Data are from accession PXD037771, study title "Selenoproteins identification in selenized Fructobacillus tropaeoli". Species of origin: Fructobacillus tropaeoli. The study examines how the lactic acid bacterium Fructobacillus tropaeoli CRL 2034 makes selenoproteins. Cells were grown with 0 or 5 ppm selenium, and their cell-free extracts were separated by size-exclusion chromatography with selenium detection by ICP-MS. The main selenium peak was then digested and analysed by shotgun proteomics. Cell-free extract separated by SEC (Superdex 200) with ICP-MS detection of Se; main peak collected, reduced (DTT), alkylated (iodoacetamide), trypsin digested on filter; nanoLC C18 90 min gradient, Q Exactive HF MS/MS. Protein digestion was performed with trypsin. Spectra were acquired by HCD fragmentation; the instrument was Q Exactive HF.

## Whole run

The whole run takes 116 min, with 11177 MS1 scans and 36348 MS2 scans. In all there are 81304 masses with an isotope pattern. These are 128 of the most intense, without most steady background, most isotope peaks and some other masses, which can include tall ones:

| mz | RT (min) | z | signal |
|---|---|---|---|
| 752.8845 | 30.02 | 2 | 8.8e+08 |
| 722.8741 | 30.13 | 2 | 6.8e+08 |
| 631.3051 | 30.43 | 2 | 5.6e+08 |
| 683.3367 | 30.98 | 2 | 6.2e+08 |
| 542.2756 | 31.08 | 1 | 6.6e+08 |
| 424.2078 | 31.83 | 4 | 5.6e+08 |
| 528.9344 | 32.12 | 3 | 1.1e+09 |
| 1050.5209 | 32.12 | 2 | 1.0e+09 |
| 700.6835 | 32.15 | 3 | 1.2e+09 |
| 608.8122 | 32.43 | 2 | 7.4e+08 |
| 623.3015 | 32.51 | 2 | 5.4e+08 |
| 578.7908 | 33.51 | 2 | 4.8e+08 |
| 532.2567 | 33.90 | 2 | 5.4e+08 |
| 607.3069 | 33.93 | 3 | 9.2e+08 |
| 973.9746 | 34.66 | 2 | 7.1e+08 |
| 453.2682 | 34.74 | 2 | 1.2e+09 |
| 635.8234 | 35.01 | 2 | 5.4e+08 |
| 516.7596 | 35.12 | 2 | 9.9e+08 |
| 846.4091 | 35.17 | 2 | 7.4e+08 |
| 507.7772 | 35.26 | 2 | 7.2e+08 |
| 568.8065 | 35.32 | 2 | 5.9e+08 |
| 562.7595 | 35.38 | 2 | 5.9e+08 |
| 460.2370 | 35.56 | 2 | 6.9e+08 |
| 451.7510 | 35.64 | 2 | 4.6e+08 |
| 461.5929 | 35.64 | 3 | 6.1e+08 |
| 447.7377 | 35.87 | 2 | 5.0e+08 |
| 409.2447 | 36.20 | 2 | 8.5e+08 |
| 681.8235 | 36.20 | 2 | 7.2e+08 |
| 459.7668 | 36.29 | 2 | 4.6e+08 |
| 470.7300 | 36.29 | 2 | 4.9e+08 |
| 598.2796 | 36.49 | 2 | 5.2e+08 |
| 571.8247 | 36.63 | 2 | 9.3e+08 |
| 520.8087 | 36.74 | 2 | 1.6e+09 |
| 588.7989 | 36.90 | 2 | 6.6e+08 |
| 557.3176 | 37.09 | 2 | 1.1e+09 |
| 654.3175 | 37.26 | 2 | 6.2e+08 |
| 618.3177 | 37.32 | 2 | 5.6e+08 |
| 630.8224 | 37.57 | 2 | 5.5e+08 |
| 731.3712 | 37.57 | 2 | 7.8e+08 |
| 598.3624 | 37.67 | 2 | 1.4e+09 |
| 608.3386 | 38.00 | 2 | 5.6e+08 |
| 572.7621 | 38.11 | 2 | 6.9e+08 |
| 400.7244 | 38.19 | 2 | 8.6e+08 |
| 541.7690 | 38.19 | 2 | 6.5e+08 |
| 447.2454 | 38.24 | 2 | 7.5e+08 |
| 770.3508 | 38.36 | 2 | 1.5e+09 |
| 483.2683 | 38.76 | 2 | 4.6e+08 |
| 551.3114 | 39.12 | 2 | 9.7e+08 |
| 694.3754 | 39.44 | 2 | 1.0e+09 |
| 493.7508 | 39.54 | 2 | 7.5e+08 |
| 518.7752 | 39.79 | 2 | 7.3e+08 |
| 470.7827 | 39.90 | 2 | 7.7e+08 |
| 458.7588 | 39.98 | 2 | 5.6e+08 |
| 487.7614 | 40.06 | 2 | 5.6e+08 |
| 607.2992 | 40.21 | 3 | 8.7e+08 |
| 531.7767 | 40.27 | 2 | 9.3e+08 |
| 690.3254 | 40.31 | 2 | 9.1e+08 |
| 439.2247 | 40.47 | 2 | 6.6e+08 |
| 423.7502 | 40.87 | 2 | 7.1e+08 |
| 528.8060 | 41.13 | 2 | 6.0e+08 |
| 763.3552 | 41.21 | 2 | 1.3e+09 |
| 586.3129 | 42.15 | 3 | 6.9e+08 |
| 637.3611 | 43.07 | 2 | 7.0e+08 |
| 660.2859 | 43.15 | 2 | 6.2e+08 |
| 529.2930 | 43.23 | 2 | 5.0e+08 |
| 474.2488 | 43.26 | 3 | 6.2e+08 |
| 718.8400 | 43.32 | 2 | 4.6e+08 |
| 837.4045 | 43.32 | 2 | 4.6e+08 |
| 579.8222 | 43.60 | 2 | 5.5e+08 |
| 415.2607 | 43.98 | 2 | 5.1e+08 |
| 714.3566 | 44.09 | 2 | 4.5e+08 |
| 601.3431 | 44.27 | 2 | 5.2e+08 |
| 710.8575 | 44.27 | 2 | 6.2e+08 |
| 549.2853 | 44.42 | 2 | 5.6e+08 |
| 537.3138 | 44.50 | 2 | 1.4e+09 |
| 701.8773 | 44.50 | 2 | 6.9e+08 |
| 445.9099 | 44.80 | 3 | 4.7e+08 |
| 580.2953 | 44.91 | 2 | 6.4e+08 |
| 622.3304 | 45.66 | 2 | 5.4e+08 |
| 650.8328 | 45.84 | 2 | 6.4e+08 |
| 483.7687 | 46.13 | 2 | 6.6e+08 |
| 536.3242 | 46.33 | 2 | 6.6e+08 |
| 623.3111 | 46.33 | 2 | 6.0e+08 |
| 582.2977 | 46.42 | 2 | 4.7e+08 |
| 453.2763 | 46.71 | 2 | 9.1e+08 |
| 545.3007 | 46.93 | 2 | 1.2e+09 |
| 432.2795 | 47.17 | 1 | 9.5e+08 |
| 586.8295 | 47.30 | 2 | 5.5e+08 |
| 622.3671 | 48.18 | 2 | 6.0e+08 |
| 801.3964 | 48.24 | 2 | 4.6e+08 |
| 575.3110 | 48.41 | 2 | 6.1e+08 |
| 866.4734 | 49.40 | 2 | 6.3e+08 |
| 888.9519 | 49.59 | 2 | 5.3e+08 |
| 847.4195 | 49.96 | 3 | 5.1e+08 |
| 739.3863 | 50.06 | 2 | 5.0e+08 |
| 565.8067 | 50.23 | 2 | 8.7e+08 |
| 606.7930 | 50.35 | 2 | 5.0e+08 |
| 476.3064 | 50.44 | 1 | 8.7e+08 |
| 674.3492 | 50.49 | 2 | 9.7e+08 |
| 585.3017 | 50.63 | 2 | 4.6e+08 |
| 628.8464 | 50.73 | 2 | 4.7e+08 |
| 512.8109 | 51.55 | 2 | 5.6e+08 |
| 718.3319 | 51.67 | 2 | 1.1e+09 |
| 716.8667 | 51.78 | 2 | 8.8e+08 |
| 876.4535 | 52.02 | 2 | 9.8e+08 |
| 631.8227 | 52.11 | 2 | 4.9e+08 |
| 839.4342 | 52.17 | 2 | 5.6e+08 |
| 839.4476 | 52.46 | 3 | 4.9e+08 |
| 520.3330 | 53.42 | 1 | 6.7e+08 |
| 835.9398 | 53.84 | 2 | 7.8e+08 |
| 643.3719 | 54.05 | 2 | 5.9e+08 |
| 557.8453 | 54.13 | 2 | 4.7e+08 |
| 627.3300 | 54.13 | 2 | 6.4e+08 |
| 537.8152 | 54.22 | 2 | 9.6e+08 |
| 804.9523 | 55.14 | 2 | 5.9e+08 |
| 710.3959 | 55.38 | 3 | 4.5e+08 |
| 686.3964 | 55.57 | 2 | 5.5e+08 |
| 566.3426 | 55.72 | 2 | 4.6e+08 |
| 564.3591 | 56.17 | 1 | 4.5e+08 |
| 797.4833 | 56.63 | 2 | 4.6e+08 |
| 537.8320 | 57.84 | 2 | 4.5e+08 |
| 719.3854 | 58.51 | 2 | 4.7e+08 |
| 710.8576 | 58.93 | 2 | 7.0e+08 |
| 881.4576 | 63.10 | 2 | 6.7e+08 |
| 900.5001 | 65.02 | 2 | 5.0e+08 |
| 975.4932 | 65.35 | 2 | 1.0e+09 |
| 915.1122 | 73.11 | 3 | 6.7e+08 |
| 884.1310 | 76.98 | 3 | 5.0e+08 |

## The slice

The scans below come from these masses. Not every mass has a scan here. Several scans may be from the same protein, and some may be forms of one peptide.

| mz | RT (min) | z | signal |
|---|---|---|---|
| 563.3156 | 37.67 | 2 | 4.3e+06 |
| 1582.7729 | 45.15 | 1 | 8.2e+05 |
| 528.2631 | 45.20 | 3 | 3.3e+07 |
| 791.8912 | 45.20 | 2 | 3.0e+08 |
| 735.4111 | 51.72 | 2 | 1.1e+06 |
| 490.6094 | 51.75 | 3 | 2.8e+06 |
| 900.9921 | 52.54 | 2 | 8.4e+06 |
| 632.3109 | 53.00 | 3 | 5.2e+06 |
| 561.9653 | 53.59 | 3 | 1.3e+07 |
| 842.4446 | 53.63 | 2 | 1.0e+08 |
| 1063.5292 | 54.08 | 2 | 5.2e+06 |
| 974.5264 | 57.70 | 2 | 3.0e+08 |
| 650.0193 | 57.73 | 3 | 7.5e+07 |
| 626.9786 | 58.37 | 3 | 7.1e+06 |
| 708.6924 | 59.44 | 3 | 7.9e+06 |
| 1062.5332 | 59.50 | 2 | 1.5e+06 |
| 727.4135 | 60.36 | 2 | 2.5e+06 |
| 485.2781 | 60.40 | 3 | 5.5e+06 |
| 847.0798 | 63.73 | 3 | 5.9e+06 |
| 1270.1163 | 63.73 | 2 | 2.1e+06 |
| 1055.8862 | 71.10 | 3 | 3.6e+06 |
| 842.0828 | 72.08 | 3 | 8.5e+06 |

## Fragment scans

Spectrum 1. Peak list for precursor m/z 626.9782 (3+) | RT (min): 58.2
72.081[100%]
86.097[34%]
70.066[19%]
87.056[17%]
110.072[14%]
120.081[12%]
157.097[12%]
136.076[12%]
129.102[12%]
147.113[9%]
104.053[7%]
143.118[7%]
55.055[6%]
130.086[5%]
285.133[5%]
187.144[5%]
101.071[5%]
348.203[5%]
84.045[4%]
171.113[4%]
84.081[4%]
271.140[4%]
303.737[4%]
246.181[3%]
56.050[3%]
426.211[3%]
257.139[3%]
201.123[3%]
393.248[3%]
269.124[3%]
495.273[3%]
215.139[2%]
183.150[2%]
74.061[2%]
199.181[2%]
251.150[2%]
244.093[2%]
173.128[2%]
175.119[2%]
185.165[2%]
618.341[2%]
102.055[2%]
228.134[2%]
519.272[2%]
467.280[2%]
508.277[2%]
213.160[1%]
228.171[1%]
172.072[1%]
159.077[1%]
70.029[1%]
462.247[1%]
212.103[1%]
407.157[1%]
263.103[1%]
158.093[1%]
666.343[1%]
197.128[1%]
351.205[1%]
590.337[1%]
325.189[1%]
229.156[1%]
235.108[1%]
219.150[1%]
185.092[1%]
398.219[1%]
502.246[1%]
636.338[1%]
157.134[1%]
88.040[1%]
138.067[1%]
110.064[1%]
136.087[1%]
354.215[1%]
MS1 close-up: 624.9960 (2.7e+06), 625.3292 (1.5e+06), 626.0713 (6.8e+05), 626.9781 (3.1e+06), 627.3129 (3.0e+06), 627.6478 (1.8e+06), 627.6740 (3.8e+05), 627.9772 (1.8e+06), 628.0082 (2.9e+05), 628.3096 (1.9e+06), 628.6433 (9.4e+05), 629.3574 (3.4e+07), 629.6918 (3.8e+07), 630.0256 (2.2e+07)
Proposed peptides:
- VGNPLHFPSMYQDFVK (prob. 99%)
Source protein: 2-dehydropantoate 2-reductase (FTRO_0070590, A0A3F3H0X3)
Fragment assignments:
70.066: imm P
72.081: imm V
74.061: y_1^2
84.045: imm Q-NH3
84.081: imm K-NH3
86.097: imm L/I
87.056: imm N
88.040: imm D
101.071: imm Q
104.053: imm M
110.072: imm H
120.081: imm F
129.102: a_2
130.086: y_1-NH3
136.076: imm Y
147.113: y_1
157.097: b_2
172.072: GN internal
185.092: PS internal
197.128: y_3^2
212.103: NP internal
228.171: y_2-H2O
229.156: y_2-NH3
235.108: DF-CO internal
244.093: QD internal
246.181: y_2
251.150: LH internal
257.139: HF-CO internal
263.103: DF internal
269.124: GNP internal
271.140: b_3
285.133: HF internal
325.189: NPL internal
348.203: PLH internal
393.248: y_3
398.219: LHF internal
407.157: YQD internal
462.247: NPLH internal
495.273: PLHF internal
508.277: y_4
590.337: a_6
618.341: b_6
636.338: y_5

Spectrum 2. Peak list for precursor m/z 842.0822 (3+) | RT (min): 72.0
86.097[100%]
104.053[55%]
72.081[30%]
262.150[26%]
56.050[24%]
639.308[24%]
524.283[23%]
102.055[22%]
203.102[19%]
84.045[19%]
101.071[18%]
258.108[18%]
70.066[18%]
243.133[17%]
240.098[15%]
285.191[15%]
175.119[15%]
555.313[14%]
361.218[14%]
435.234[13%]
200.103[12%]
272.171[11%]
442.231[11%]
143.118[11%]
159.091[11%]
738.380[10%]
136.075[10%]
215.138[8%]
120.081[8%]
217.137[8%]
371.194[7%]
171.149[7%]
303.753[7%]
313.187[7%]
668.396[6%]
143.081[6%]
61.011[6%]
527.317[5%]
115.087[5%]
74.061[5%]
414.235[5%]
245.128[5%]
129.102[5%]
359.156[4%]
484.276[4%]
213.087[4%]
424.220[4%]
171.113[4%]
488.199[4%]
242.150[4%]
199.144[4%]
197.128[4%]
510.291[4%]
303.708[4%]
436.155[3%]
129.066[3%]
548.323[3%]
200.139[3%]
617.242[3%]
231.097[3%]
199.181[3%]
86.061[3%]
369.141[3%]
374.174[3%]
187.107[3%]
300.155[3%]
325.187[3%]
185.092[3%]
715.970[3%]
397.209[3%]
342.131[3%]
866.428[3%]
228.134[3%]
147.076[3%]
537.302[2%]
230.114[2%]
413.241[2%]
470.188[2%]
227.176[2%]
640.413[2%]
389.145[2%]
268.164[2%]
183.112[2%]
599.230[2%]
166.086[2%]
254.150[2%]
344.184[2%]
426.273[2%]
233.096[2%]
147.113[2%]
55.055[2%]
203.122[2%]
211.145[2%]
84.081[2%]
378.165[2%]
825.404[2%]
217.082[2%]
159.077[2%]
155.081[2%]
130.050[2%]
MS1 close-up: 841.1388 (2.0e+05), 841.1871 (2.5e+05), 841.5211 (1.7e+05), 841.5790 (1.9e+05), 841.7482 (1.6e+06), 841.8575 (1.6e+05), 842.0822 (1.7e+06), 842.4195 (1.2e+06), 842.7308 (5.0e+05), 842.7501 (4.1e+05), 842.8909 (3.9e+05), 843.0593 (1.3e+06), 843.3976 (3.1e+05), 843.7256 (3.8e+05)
Proposed peptides:
- AAGIELIETEQEMLEQVDYVSR selected as M+1 (prob. 99%)
Source protein: 2-dehydropantoate 2-reductase (FTRO_0070590, A0A3F3H0X3)
Fragment assignments:
72.081: imm V
74.061: imm T
84.045: imm E-H2O
86.097: imm L/I
101.071: imm Q
102.055: imm E
104.053: imm M
115.087: a_2
129.066: AG internal
136.075: imm Y
143.081: b_2
143.118: GI-CO internal
171.113: GI internal
175.119: y_1
187.107: VS internal
199.181: LI-CO internal
200.103: b_3
200.139: QV-CO internal
203.102: ET-CO internal
213.087: ET-H2O internal
215.138: IE-CO internal
227.176: LI internal
228.134: QV internal
230.114: EQ-CO internal
231.097: ET internal
240.098: EQ-H2O internal
242.150: AGI internal
243.133: IE internal
258.108: EQ internal
262.150: y_2
285.191: a_4
300.155: GIE internal
313.187: b_4
344.184: IET internal
359.156: TEQ internal
361.218: y_3
371.194: LEQ internal
374.174: EML internal
378.165: VDY internal
389.145: QEM internal
413.241: GIEL internal
414.235: a_5
424.220: b_5-H2O
442.231: b_5
488.199: ETEQ internal
524.283: y_4
527.317: a_6
537.302: b_6-H2O
555.313: b_6
639.308: y_5
668.396: b_7
738.380: y_6
866.428: y_7

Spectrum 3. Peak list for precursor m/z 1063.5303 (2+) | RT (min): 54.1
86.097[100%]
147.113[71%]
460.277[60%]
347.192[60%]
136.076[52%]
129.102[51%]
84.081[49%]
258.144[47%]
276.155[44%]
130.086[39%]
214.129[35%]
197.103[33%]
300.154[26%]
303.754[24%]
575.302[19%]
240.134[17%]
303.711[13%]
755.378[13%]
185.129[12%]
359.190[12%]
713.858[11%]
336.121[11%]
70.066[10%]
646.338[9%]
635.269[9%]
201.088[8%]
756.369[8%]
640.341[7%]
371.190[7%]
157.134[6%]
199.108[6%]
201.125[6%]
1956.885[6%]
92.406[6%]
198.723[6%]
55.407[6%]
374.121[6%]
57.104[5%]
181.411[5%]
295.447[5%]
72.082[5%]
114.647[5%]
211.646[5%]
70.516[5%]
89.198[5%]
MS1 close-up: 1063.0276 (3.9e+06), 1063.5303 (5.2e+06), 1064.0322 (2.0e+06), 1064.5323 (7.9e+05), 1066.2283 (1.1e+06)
Proposed peptides:
- GRPTEVDYIN[+0.9840]GYLADLAEK selected as M+1 (prob. 85%)
Source protein: 2-dehydropantoate 2-reductase (FTRO_0070590, A0A3F3H0X3)
Fragment assignments:
70.066: imm P
72.082: imm V
84.081: imm K-NH3
86.097: imm L/I
129.102: y_1-H2O
130.086: y_1-NH3
136.076: imm Y
147.113: y_1
157.134: LA-CO internal
185.129: LA internal
197.103: b_2-NH3
199.108: PT internal
201.088: AE internal
214.129: b_2
258.144: y_2-H2O
276.155: y_2
300.154: LAD internal
336.121: N[+0.9840]GY internal
347.192: y_3
371.190: ADLA internal
460.277: y_4
575.302: y_5
640.341: b_6
646.338: y_6

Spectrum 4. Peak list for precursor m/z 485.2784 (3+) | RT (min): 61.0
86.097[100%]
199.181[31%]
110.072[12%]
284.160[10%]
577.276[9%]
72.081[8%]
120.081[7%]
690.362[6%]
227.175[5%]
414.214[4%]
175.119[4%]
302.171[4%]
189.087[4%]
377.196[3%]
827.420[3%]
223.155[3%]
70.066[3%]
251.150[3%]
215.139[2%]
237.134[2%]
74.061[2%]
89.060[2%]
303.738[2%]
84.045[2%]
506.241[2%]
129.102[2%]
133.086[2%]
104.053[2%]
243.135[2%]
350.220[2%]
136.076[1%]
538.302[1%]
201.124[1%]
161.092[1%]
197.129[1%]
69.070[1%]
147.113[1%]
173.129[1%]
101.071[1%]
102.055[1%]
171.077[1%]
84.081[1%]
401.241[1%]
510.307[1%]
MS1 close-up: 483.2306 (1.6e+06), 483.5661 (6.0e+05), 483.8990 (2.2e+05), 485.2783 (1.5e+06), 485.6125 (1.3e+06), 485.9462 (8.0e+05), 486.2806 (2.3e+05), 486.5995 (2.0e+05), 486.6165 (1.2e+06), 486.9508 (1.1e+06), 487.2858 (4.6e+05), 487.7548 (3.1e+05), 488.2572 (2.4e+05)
Proposed peptides:
- LITSLVHLAEAMR (prob. 99%)
Source protein: 2-dehydropantoate 2-reductase (FTRO_0070590, A0A3F3H0X3)
Fragment assignments:
72.081: imm V
74.061: imm T
84.045: imm E-H2O
86.097: imm L/I
102.055: imm E
104.053: imm M
110.072: imm H
161.092: TS-CO internal
171.077: TS-H2O internal
173.129: SL-CO internal
175.119: y_1
189.087: TS internal
197.129: IT-H2O internal
199.181: a_2
201.124: SL internal
215.139: IT internal
223.155: HL-CO internal
227.175: b_2
237.134: VH internal
251.150: HL internal
284.160: ITS-H2O internal
302.171: ITS internal
350.220: LVH internal
377.196: y_3
401.241: TSLV internal
414.214: y_7^2
506.241: y_4
577.276: y_5
690.362: y_6
827.420: y_7

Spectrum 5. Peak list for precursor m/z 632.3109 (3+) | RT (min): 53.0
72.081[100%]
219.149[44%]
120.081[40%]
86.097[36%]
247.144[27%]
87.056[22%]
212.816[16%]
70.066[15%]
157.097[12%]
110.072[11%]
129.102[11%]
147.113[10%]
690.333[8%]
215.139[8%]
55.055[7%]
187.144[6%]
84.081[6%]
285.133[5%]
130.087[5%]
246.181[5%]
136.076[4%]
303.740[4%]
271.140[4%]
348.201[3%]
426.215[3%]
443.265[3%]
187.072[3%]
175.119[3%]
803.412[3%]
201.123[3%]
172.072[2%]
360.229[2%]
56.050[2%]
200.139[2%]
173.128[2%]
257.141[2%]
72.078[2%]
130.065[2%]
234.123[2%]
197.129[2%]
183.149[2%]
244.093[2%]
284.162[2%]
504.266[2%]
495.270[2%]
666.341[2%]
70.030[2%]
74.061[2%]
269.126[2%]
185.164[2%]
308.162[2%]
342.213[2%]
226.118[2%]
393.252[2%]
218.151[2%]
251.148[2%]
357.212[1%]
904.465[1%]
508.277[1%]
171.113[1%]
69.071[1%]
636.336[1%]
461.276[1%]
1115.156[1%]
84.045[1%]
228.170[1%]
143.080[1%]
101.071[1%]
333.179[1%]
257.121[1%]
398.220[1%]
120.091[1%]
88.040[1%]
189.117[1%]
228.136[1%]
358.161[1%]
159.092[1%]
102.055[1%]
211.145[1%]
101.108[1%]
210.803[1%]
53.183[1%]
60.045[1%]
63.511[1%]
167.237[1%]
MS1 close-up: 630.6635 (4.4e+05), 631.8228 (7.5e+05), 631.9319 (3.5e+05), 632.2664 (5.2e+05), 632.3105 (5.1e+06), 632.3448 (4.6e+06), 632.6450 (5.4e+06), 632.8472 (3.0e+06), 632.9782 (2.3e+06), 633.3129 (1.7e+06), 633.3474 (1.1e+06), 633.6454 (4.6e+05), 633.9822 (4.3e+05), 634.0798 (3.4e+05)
Compared with scan 1, the neutral mass is about 16.00 Da heavier. Recurring here: scan 1's b_3, y_1, y_1^2, y_2, y_3, y_3^2, y_4 and y_5.
Proposed peptides:
- VGNPLHFPSM[+15.9949]YQDFVK (prob. 90%)
Source protein: 2-dehydropantoate 2-reductase (FTRO_0070590, A0A3F3H0X3)
Fragment assignments:
60.045: imm S
70.066: imm P
72.081: imm V
74.061: y_1^2
84.045: imm Q-NH3
84.081: imm K-NH3
86.097: imm L/I
87.056: imm N
88.040: imm D
101.071: imm Q
101.108: imm K
110.072: imm H
120.081: imm F
129.102: a_2
130.087: y_1-NH3
136.076: imm Y
147.113: y_1
157.097: b_2
172.072: GN internal
183.149: PL-CO internal
197.129: y_3^2
211.145: PL internal
228.170: y_2-H2O
244.093: QD internal
246.181: y_2
251.148: LH internal
257.141: HF-CO internal
269.126: GNP internal
271.140: b_3
285.133: HF internal
348.201: PLH internal
393.252: y_3
398.220: LHF internal
495.270: PLHF internal
508.277: y_4
636.336: y_5
Further peaks fit a co-eluting peptide: FVITLGEEEVK (2+), giving b_2 247.144, b_3 360.229, b_4 461.276, y_4 504.266, y_6 690.333, y_7 803.412, y_8 904.465

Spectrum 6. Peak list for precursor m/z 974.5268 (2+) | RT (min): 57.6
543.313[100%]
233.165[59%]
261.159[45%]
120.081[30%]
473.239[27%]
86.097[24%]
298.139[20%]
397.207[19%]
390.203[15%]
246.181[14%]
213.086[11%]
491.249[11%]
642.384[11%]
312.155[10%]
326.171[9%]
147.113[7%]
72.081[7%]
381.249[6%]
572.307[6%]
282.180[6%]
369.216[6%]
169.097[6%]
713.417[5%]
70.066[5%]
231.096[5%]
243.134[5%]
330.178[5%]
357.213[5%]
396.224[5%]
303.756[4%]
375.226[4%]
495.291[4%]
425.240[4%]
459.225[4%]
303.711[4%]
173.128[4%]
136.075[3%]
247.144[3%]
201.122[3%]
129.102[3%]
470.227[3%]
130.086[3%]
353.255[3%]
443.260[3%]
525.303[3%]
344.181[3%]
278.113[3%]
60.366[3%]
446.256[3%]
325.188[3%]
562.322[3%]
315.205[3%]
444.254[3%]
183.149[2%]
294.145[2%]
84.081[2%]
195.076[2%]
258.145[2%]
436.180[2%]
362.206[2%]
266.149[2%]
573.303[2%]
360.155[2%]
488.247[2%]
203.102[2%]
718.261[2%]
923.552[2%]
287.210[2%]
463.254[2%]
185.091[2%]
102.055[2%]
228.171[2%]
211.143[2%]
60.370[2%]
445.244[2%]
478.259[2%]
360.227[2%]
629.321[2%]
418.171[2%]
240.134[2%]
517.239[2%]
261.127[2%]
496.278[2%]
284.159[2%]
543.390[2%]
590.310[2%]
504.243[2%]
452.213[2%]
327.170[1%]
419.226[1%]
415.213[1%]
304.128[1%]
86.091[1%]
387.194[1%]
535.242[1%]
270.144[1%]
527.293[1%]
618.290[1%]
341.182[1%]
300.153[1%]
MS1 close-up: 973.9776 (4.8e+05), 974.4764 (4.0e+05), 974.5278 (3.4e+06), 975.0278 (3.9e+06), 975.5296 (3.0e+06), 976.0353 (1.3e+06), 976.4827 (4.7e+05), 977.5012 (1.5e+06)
Proposed peptides:
- FIETVGTYNPIAVPAEVK (prob. 99%)
Source protein: Small ribosomal subunit protein bS16 (rpsP, A0A3F3HC10)
Fragment assignments:
70.066: imm P
72.081: imm V
84.081: imm K-NH3
86.097: imm L/I
102.055: imm E
120.081: imm F
129.102: y_1-H2O
130.086: y_1-NH3
136.075: imm Y
147.113: y_1
169.097: PA internal
173.128: TV-CO internal
183.149: PI-CO internal
201.122: TV internal
203.102: ET-CO internal
211.143: PI internal
213.086: ET-H2O internal
228.171: y_2-H2O
231.096: ET internal
233.165: a_2
240.134: TVG-H2O internal
243.134: IE internal
246.181: y_2
258.145: TVG internal
261.159: b_2
278.113: YN internal
282.180: PIA internal
298.139: PAE internal
300.153: AEV internal
325.188: NPI internal
326.171: IET-H2O internal
344.181: IET internal
357.213: y_3-H2O
362.206: a_3
375.226: y_3
381.249: PIAV internal
390.203: b_3
396.224: NPIA internal
397.207: VPAE internal
436.180: GTYN internal
446.256: y_4
463.254: a_4
473.239: b_4-H2O
488.247: YNPI internal
491.249: b_4
525.303: y_5-H2O
543.313: y_5
562.322: a_5
572.307: b_5-H2O
590.310: b_5
629.321: b_6-H2O
642.384: y_6
713.417: y_7
923.552: y_9

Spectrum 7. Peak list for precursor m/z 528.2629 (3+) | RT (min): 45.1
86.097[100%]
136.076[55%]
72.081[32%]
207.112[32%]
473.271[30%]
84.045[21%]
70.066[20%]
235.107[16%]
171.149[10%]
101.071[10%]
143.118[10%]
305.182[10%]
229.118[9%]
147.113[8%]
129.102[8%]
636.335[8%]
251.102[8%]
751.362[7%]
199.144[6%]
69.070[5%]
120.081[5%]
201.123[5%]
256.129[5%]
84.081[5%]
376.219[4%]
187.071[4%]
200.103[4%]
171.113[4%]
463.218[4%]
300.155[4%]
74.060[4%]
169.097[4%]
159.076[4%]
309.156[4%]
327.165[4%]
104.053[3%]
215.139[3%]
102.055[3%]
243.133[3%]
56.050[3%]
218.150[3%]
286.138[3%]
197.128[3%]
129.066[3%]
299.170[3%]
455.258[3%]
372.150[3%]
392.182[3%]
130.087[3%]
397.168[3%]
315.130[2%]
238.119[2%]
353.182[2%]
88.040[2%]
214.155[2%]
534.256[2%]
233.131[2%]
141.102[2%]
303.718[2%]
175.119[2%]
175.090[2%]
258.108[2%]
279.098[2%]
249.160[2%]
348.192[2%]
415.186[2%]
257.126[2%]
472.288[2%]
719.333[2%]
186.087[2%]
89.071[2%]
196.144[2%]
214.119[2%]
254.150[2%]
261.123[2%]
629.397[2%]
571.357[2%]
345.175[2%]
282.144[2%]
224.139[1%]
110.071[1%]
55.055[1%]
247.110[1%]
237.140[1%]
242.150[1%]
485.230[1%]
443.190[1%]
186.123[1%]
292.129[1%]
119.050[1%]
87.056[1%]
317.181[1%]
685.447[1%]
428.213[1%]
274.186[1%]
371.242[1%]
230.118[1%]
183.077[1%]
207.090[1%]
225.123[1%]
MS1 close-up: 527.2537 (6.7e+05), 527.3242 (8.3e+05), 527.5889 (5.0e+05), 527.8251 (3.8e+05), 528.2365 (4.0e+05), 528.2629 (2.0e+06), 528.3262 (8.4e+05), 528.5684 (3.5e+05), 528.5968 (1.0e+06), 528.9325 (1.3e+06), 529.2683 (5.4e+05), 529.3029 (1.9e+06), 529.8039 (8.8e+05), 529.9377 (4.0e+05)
Proposed peptides:
- AYLDAQGIDYPASAK (prob. 99%)
Source protein: Small ribosomal subunit protein bS16 (rpsP, A0A3F3HC10)
Fragment assignments:
70.066: imm P
74.060: y_1^2
84.045: imm Q-NH3
84.081: imm K-NH3
86.097: imm L/I
88.040: imm D
101.071: imm Q
129.102: y_1-H2O
130.087: y_1-NH3
136.076: imm Y
141.102: PA-CO internal
143.118: GI-CO internal
147.113: y_1
159.076: AS internal
169.097: PA internal
171.113: GI internal
186.087: QG internal
187.071: DA internal
200.103: AQ internal
201.123: y_2-NH3
207.112: a_2
218.150: y_2
229.118: LD internal
233.131: YP-CO internal
235.107: b_2
237.140: y_5^2
238.119: PAS-H2O internal
251.102: DY-CO internal
256.129: PAS internal
257.126: AQG internal
261.123: YP internal
279.098: DY internal
286.138: GID internal
299.170: QGI internal
300.155: LDA internal
305.182: y_3
315.130: DAQ internal
327.165: PASA internal
348.192: b_3
372.150: DAQG internal
376.219: y_4
392.182: YLD internal
428.213: LDAQ internal
455.258: y_5-H2O
463.218: b_4
473.271: y_5
534.256: b_5
636.335: y_6
719.333: b_7
751.362: y_7

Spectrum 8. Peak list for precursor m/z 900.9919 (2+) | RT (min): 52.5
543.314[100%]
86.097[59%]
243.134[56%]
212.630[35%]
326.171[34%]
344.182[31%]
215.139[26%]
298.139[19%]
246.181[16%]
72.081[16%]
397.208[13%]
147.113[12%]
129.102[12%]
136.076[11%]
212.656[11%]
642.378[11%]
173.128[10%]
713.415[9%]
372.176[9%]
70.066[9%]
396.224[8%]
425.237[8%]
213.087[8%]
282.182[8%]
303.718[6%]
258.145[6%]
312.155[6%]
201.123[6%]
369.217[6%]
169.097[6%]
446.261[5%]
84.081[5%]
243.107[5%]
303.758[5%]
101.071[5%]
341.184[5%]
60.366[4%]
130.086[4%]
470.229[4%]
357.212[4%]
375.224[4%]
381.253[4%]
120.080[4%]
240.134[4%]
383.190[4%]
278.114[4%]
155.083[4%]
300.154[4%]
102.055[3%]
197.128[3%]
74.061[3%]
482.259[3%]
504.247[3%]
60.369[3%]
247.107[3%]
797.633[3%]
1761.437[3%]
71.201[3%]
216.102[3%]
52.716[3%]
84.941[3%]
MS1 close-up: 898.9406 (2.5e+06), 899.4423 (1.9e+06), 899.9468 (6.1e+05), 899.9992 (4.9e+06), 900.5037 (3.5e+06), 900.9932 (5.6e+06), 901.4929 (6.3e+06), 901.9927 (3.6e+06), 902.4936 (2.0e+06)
Compared with scan 6, this peptide measures about 147.07 Da lighter. The peaks in common include scan 6's y_1, y_2, y_3, y_4, y_5, y_6 and y_7. Shifted by that mass: scan 6's b_3 to 243.134 (b_2 here), b_4 to 344.182 (b_3 here).
Proposed peptides:
- IETVGTYNPIAVPAEVK (prob. 99%)
Source protein: Small ribosomal subunit protein bS16 (rpsP, A0A3F3HC10)
Fragment assignments:
70.066: imm P
72.081: imm V
74.061: imm T
84.081: imm K-NH3
86.097: imm L/I
102.055: imm E
129.102: y_1-H2O
130.086: y_1-NH3
136.076: imm Y
147.113: y_1
169.097: PA internal
173.128: TV-CO internal
197.128: VP internal
201.123: TV internal
215.139: a_2
240.134: TVG-H2O internal
243.134: b_2
246.181: y_2
258.145: TVG internal
278.114: YN internal
282.182: PIA internal
298.139: PAE internal
300.154: AEV internal
326.171: b_3-H2O
344.182: b_3
357.212: y_3-H2O
375.224: y_3
396.224: NPIA internal
397.208: VPAE internal
425.237: b_4-H2O
446.261: y_4
482.259: b_5-H2O
543.314: y_5
642.378: y_6
713.415: y_7

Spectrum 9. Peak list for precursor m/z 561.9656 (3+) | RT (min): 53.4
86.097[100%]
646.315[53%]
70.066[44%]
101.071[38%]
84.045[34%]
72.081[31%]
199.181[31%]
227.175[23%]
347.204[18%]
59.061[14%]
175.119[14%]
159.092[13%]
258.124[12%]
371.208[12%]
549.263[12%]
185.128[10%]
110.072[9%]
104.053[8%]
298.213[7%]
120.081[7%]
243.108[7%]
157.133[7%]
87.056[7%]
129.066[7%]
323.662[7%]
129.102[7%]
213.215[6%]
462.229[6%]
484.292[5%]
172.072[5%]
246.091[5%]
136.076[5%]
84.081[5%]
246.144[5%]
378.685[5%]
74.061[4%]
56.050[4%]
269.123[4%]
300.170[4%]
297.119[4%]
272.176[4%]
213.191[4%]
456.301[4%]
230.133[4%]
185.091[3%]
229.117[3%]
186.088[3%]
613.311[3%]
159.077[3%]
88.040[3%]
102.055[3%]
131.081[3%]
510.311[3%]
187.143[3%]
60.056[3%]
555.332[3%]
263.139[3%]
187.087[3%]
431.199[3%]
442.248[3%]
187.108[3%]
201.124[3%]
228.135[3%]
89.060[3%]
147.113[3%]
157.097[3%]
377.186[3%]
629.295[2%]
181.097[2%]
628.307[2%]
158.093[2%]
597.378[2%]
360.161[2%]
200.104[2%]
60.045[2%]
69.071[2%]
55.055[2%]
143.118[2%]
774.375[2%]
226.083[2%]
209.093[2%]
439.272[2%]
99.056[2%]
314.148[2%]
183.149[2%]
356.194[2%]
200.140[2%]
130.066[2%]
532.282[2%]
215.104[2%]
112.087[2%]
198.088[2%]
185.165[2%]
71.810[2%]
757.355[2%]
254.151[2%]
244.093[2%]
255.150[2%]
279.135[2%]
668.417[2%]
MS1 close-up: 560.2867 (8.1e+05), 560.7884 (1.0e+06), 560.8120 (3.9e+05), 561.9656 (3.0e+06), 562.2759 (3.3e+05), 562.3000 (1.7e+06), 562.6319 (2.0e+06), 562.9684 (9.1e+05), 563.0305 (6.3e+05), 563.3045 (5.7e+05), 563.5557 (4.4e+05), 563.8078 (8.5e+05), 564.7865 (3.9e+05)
Proposed peptides:
- ILAWLANGAQPSDTAR (prob. 99%)
Source protein: Small ribosomal subunit protein bS16 (rpsP, A0A3F3HC10)
Fragment assignments:
60.045: imm S
70.066: imm P
74.061: imm T
84.045: imm Q-NH3
86.097: imm L/I
87.056: imm N
88.040: imm D
101.071: imm Q
112.087: imm R-NH3
129.066: GA internal
157.097: PS-CO internal
157.133: LA-CO internal
158.093: y_1-NH3
159.092: imm W
172.072: NG internal
175.119: y_1
185.091: PS internal
185.128: LA internal
186.088: AN internal
199.181: a_2
200.104: AQ internal
227.175: b_2
243.108: ANG internal
258.124: AW internal
272.176: WL-CO internal
298.213: b_3
300.170: WL internal
314.148: ANGA internal
323.662: y_6^2
347.204: y_3
356.194: LANG internal
371.208: LAW internal
378.685: y_7-H2O^2
442.248: AWLA internal
456.301: a_4
462.229: y_4
484.292: b_4
549.263: y_5
597.378: b_5
628.307: y_6-H2O
629.295: y_6-NH3
646.315: y_6
668.417: b_6
757.355: y_7-NH3
774.375: y_7

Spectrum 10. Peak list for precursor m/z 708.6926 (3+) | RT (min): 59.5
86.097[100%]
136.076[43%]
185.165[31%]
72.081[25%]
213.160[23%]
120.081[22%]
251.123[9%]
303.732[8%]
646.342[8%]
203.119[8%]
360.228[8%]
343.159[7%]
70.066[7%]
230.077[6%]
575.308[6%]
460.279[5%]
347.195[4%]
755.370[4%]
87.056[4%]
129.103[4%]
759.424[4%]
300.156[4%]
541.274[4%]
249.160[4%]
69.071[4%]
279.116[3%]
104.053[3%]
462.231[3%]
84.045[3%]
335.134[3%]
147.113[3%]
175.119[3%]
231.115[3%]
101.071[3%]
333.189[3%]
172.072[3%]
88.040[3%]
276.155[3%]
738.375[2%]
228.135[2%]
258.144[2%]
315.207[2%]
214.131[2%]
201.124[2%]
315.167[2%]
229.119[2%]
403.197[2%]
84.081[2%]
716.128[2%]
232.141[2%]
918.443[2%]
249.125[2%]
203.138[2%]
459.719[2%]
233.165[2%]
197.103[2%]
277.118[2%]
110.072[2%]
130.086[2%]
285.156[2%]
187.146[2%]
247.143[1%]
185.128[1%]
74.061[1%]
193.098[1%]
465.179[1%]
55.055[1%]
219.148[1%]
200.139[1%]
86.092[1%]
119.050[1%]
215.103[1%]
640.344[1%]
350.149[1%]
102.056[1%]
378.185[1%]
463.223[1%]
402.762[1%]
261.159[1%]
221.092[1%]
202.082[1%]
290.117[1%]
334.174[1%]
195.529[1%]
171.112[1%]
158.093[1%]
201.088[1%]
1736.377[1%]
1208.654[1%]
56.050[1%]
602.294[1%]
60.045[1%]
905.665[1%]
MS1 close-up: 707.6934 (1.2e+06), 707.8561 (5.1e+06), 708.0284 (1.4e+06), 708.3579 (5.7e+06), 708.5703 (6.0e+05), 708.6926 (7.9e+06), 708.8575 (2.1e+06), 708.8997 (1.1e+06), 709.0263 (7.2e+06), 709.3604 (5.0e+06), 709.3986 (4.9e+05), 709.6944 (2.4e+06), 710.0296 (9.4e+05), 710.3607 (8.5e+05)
Proposed peptides:
- GRPTEVDYINGYLADLAEK (prob. 99%)
Source protein: 2-dehydropantoate 2-reductase (FTRO_0070590, A0A3F3H0X3)
Fragment assignments:
70.066: imm P
72.081: imm V
74.061: y_1^2
84.045: imm E-H2O
84.081: imm K-NH3
86.097: imm L/I
87.056: imm N
88.040: imm D
102.056: imm E
129.103: y_1-H2O
130.086: y_1-NH3
136.076: imm Y
147.113: y_1
172.072: NG internal
185.128: LA internal
193.098: GY-CO internal
197.103: b_2-NH3
200.139: IN-CO internal
201.088: AE internal
201.124: EV-CO internal
214.131: b_2
215.103: VD internal
221.092: GY internal
228.135: IN internal
229.119: EV internal
258.144: y_2-H2O
276.155: y_2
285.156: ING internal
300.156: LAD internal
334.174: GYL internal
335.134: NGY internal
347.195: y_3
378.185: b_7^2
459.719: b_8^2
460.279: y_4
463.223: YLAD internal
541.274: b_5
575.308: y_5
640.344: b_6
646.342: y_6
755.370: b_7
759.424: y_7
918.443: b_8
Further peaks fit a co-eluting peptide: IVFMADYLETGR (2+), giving y_1 175.119, b_2 213.160, y_2 232.141, y_3 333.189, b_3 360.228, y_4 462.231, y_6 738.375

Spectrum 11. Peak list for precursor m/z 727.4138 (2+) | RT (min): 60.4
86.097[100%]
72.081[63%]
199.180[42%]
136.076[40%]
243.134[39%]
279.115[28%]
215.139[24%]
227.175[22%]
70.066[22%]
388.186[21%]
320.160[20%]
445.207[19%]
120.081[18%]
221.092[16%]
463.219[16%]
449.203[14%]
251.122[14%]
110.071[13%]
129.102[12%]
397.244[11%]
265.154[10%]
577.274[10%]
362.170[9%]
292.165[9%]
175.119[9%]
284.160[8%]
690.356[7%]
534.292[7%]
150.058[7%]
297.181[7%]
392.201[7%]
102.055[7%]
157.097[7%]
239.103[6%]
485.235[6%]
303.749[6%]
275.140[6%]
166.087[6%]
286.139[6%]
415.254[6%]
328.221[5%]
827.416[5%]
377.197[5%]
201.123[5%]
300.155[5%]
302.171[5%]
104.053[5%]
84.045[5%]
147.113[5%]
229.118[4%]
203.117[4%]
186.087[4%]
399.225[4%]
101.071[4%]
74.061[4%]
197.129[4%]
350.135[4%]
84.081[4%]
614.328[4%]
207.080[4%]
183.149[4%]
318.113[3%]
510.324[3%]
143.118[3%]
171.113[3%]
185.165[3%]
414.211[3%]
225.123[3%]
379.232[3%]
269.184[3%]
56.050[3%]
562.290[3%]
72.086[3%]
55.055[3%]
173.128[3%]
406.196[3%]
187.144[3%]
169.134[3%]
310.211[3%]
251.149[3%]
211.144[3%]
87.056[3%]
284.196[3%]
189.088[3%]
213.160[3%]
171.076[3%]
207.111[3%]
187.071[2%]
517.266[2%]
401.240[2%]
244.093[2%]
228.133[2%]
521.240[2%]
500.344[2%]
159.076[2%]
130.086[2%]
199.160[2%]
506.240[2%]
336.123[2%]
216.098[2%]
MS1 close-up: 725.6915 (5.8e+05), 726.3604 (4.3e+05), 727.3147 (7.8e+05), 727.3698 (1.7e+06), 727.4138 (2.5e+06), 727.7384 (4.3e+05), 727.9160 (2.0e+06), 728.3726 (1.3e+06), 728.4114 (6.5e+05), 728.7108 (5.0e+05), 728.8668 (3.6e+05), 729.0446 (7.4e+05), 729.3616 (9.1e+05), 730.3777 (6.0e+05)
Same neutral mass as scan 4, at another charge. Recurring here: scan 4's b_2, y_1, y_3, y_4, y_5, y_6, y_7 and y_7^2.
Proposed peptides:
- LITSLVHLAEAMR (prob. 99%)
Source protein: 2-dehydropantoate 2-reductase (FTRO_0070590, A0A3F3H0X3)
Fragment assignments:
72.081: imm V
74.061: imm T
84.045: imm E-H2O
86.097: imm L/I
102.055: imm E
104.053: imm M
110.071: imm H
175.119: y_1
199.180: a_2
227.175: b_2
284.160: ITS-H2O internal
302.171: ITS internal
310.211: b_3-H2O
328.221: b_3
377.197: y_3
397.244: b_4-H2O
401.240: TSLV internal
414.211: y_7^2
415.254: b_4
506.240: y_4
510.324: b_5-H2O
577.274: y_5
614.328: y_11^2
690.356: y_6
827.416: y_7

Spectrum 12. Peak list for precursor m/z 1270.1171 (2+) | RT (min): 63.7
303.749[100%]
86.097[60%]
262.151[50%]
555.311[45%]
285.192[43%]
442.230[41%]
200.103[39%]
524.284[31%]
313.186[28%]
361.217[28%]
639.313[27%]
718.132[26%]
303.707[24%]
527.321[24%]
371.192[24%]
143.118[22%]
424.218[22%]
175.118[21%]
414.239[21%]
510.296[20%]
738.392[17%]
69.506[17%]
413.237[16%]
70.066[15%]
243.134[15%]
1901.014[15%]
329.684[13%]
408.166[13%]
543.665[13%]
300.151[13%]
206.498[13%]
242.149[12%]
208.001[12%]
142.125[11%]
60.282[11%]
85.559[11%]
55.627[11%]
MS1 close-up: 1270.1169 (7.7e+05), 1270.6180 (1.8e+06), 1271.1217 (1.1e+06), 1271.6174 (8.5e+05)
Proposed peptides:
- AAGIELIETEQEM[+15.9949]LEQVDYVSR (prob. 90%)
Source protein: 2-dehydropantoate 2-reductase (FTRO_0070590, A0A3F3H0X3)
Fragment assignments:
86.097: imm L/I
175.118: y_1
200.103: b_3
242.149: AGI internal
243.134: IE internal
262.151: y_2
285.192: a_4
313.186: b_4
361.217: y_3
371.192: LEQ internal
413.237: GIEL internal
424.218: b_5-H2O
442.230: b_5
524.284: y_4
527.321: a_6
555.311: b_6
639.313: y_5
738.392: y_6

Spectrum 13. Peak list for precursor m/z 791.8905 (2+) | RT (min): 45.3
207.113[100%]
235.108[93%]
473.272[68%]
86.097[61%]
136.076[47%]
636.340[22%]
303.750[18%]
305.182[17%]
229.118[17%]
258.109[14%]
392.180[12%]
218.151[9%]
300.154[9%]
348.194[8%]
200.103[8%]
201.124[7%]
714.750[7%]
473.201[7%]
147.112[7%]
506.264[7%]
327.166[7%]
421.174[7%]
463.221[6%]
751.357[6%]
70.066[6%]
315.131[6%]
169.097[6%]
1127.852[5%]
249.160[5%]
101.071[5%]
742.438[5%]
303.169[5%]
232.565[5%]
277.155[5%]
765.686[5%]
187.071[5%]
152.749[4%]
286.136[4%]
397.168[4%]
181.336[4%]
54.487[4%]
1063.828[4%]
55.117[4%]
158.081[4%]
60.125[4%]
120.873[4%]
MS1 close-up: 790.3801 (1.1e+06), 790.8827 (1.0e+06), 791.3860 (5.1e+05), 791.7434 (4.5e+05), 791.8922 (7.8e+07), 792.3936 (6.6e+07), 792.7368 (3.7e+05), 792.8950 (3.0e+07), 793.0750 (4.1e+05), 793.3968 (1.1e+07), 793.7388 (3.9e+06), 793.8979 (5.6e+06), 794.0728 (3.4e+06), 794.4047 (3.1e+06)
Same neutral mass as scan 7, at another charge and at about the same time. Shared peaks include scan 7's b_3, b_4, y_1, y_2, y_3, y_5, y_6 and y_7.
Proposed peptides:
- AYLDAQGIDYPASAK (prob. 99%)
Source protein: Small ribosomal subunit protein bS16 (rpsP, A0A3F3HC10)
Fragment assignments:
70.066: imm P
86.097: imm L/I
101.071: imm Q
136.076: imm Y
147.112: y_1
169.097: PA internal
187.071: DA internal
200.103: AQ internal
201.124: y_2-NH3
207.113: a_2
218.151: y_2
229.118: LD internal
235.108: b_2
249.160: YL-CO internal
277.155: YL internal
300.154: LDA internal
305.182: y_3
315.131: DAQ internal
327.166: PASA internal
348.194: b_3
392.180: YLD internal
463.221: b_4
473.272: y_5
636.340: y_6
751.357: y_7

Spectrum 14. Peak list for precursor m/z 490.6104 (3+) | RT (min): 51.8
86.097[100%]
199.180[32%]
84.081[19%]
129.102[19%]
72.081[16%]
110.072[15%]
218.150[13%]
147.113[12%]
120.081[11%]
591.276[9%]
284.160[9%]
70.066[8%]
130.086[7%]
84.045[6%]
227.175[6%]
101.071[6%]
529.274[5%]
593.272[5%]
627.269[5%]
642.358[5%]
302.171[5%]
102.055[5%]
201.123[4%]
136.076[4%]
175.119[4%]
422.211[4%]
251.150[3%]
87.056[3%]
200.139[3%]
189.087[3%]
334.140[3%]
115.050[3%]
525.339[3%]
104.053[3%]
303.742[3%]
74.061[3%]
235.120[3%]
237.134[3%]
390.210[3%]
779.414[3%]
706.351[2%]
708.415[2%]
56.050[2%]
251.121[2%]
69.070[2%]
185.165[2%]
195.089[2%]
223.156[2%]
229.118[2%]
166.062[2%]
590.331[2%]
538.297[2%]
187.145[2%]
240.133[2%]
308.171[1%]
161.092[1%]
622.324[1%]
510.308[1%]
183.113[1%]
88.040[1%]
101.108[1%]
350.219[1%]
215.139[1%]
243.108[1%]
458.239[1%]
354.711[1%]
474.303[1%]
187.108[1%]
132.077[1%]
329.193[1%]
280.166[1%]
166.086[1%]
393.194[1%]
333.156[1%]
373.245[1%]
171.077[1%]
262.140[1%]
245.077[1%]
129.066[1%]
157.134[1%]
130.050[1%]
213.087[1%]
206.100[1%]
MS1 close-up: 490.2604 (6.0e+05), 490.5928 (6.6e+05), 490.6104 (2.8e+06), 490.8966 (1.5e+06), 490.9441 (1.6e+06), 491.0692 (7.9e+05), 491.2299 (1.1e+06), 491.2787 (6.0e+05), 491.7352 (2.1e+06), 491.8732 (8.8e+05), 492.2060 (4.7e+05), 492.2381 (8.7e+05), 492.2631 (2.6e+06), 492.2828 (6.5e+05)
Against scan 4, this peptide measures about 16.00 Da heavier. Recurring here: scan 4's b_2 and y_1. Moved by the same mass, divided by the ion's charge: that scan's y_3 to 393.194, y_5 to 593.272, y_6 to 706.351, y_7^2 to 422.211.
Proposed peptides:
- LITSLVHLAEAM[+15.9949]R (prob. 99%)
Source protein: 2-dehydropantoate 2-reductase (FTRO_0070590, A0A3F3H0X3)
Fragment assignments:
72.081: imm V
74.061: imm T
84.045: imm E-H2O
86.097: imm L/I
102.055: imm E
104.053: imm M
110.072: imm H
161.092: TS-CO internal
171.077: TS-H2O internal
175.119: y_1
183.113: SL-H2O internal
187.145: IT-CO internal
189.087: TS internal
199.180: a_2
201.123: SL internal
215.139: IT internal
223.156: HL-CO internal
227.175: b_2
237.134: VH internal
251.150: HL internal
284.160: ITS-H2O internal
302.171: ITS internal
329.193: y_3-CH4SO
350.219: LVH internal
390.210: y_7-CH4SO^2
393.194: y_3
422.211: y_7^2
458.239: y_4-CH4SO
529.274: y_5-CH4SO
590.331: y_11-CH4SO^2
593.272: y_5
622.324: y_11^2
642.358: y_6-CH4SO
706.351: y_6
779.414: y_7-CH4SO

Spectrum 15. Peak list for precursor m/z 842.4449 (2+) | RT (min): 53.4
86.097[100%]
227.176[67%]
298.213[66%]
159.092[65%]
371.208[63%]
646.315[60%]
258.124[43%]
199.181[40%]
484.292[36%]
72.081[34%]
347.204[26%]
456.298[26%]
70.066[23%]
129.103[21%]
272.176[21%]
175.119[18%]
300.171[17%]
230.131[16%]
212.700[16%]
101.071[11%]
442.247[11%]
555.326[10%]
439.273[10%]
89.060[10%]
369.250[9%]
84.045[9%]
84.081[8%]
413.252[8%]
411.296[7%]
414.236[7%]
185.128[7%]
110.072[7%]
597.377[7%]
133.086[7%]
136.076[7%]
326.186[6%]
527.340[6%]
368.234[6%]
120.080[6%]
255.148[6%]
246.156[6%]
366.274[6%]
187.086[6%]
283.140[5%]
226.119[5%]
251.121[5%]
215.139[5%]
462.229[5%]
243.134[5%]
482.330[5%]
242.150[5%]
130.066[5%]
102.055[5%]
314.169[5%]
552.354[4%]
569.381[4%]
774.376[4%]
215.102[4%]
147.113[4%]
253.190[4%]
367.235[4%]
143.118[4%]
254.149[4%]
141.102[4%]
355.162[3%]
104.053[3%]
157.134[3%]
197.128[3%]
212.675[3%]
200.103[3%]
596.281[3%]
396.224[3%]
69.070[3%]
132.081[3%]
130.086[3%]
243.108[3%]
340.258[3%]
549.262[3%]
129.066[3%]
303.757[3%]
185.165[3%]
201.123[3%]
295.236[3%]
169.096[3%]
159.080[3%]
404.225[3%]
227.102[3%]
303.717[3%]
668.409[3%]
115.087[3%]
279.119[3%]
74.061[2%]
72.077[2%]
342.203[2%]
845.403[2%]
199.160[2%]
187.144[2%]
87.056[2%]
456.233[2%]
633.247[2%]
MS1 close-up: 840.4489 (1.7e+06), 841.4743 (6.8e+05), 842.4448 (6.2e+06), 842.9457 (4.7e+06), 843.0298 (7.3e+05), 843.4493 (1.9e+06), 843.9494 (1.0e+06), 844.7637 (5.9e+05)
Same neutral mass as scan 9, in a different charge state and at about the same time. Shared peaks include that scan's b_5, b_6, y_1, y_3, y_4, y_5, y_6 and y_7.
Proposed peptides:
- ILAWLANGAQPSDTAR (prob. 99%)
Source protein: Small ribosomal subunit protein bS16 (rpsP, A0A3F3HC10)
Fragment assignments:
70.066: imm P
74.061: imm T
84.045: imm Q-NH3
86.097: imm L/I
87.056: imm N
101.071: imm Q
129.066: GA internal
157.134: LA-CO internal
159.092: imm W
175.119: y_1
185.128: LA internal
199.181: a_2
200.103: AQ internal
226.119: QP internal
227.176: b_2
230.131: AW-CO internal
243.108: ANG internal
246.156: y_2
258.124: AW internal
272.176: WL-CO internal
298.213: b_3
300.171: WL internal
347.204: y_3
371.208: LAW internal
442.247: AWLA internal
456.298: a_4
462.229: y_4
484.292: b_4
549.262: y_5
569.381: a_5
597.377: b_5
646.315: y_6
668.409: b_6
774.376: y_7
845.403: y_8

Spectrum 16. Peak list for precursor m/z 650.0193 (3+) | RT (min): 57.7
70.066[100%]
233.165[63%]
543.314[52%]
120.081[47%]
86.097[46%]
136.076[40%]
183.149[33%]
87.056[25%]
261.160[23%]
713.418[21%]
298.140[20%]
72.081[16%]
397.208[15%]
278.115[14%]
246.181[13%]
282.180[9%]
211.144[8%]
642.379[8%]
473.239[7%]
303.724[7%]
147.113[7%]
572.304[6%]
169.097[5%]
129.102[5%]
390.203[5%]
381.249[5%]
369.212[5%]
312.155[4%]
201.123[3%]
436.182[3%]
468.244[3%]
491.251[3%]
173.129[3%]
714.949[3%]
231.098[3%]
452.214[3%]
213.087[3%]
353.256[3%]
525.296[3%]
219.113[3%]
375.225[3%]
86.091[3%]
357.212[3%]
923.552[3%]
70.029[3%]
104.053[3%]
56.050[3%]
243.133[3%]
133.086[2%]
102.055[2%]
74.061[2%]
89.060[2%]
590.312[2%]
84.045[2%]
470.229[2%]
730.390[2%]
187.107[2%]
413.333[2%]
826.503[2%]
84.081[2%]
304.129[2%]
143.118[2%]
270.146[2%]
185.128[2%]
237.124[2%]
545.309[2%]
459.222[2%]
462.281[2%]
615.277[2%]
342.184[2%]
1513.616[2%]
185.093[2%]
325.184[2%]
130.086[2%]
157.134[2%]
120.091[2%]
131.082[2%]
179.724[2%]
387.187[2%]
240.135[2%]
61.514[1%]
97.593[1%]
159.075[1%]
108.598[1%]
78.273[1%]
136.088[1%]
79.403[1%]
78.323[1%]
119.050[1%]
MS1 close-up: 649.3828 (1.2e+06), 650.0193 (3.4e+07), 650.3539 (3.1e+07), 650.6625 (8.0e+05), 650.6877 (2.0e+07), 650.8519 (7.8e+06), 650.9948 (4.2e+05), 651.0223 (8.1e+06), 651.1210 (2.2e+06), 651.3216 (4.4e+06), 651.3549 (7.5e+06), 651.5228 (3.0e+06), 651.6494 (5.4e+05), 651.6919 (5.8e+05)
Same neutral mass as scan 6, at another charge and at about the same time. Shared peaks include that scan's b_5, y_1, y_2, y_3, y_5, y_6, y_7 and y_9.
Proposed peptides:
- FIETVGTYNPIAVPAEVK (prob. 99%)
Source protein: Small ribosomal subunit protein bS16 (rpsP, A0A3F3HC10)
Fragment assignments:
70.066: imm P
72.081: imm V
74.061: y_1^2
84.045: imm E-H2O
84.081: imm K-NH3
86.097: imm L/I
87.056: imm N
102.055: imm E
120.081: imm F
129.102: y_1-H2O
130.086: y_1-NH3
131.082: GT-CO internal
136.076: imm Y
147.113: y_1
157.134: IA-CO internal
159.075: GT internal
169.097: PA internal
173.129: TV-CO internal
183.149: PI-CO internal
185.128: IA internal
201.123: TV internal
211.144: PI internal
213.087: ET-H2O internal
231.098: ET internal
233.165: a_2
243.133: IE internal
246.181: y_2
261.160: b_2
278.115: YN internal
282.180: PIA internal
298.140: PAE internal
325.184: NPI internal
357.212: y_7^2
375.225: y_3
381.249: PIAV internal
387.187: ETVG internal
390.203: b_3
397.208: VPAE internal
436.182: GTYN internal
462.281: y_9^2
473.239: b_4-H2O
491.251: b_4
525.296: y_5-H2O
543.314: y_5
572.304: b_5-H2O
590.312: b_5
642.379: y_6
713.418: y_7
826.503: y_8
923.552: y_9

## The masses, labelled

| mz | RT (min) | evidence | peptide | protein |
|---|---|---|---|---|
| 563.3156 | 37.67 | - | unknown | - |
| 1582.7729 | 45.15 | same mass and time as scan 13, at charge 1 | AYLDAQGIDYPASAK | rpsP |
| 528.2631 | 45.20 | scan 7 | AYLDAQGIDYPASAK | rpsP |
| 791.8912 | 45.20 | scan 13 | AYLDAQGIDYPASAK | rpsP |
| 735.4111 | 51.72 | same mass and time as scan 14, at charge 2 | LITSLVHLAEAM[+15.9949]R | 2-dehydropantoate 2-reductase (A0A3F3H0X3) |
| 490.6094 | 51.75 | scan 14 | LITSLVHLAEAM[+15.9949]R | 2-dehydropantoate 2-reductase (A0A3F3H0X3) |
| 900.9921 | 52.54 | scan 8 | IETVGTYNPIAVPAEVK | rpsP |
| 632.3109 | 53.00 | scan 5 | VGNPLHFPSM[+15.9949]YQDFVK | 2-dehydropantoate 2-reductase (A0A3F3H0X3) |
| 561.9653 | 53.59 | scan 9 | ILAWLANGAQPSDTAR | rpsP |
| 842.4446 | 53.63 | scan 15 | ILAWLANGAQPSDTAR | rpsP |
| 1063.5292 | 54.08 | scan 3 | GRPTEVDYIN[+0.9840]GYLADLAEK selected as M+1 | 2-dehydropantoate 2-reductase (A0A3F3H0X3) |
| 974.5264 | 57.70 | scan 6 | FIETVGTYNPIAVPAEVK | rpsP |
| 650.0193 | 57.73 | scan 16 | FIETVGTYNPIAVPAEVK | rpsP |
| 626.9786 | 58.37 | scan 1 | VGNPLHFPSMYQDFVK | 2-dehydropantoate 2-reductase (A0A3F3H0X3) |
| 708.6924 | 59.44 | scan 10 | GRPTEVDYINGYLADLAEK | 2-dehydropantoate 2-reductase (A0A3F3H0X3) |
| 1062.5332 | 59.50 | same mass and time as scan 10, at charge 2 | GRPTEVDYINGYLADLAEK | 2-dehydropantoate 2-reductase (A0A3F3H0X3) |
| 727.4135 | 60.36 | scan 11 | LITSLVHLAEAMR | 2-dehydropantoate 2-reductase (A0A3F3H0X3) |
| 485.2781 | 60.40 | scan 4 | LITSLVHLAEAMR | 2-dehydropantoate 2-reductase (A0A3F3H0X3) |
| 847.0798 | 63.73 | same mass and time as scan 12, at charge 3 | AAGIELIETEQEM[+15.9949]LEQVDYVSR | 2-dehydropantoate 2-reductase (A0A3F3H0X3) |
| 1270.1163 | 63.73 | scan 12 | AAGIELIETEQEM[+15.9949]LEQVDYVSR | 2-dehydropantoate 2-reductase (A0A3F3H0X3) |
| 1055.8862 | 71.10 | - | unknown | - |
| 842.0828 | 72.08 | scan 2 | AAGIELIETEQEMLEQVDYVSR selected as M+1 | 2-dehydropantoate 2-reductase (A0A3F3H0X3) |

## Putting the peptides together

- Scans 1, 2, 3, 4, 5, 10, 11, 12 and 14: 4 peptides of 2-dehydropantoate 2-reductase (FTRO_0070590, A0A3F3H0X3). These scans cover residues 234-290 and 300-312 of its 326 residues.
- Scans 6, 7, 8, 9, 13, 15 and 16: 4 peptides of Small ribosomal subunit protein bS16 (rpsP, A0A3F3HC10). These scans cover residues 33-50, 56-71 and 130-144 of its 152 residues.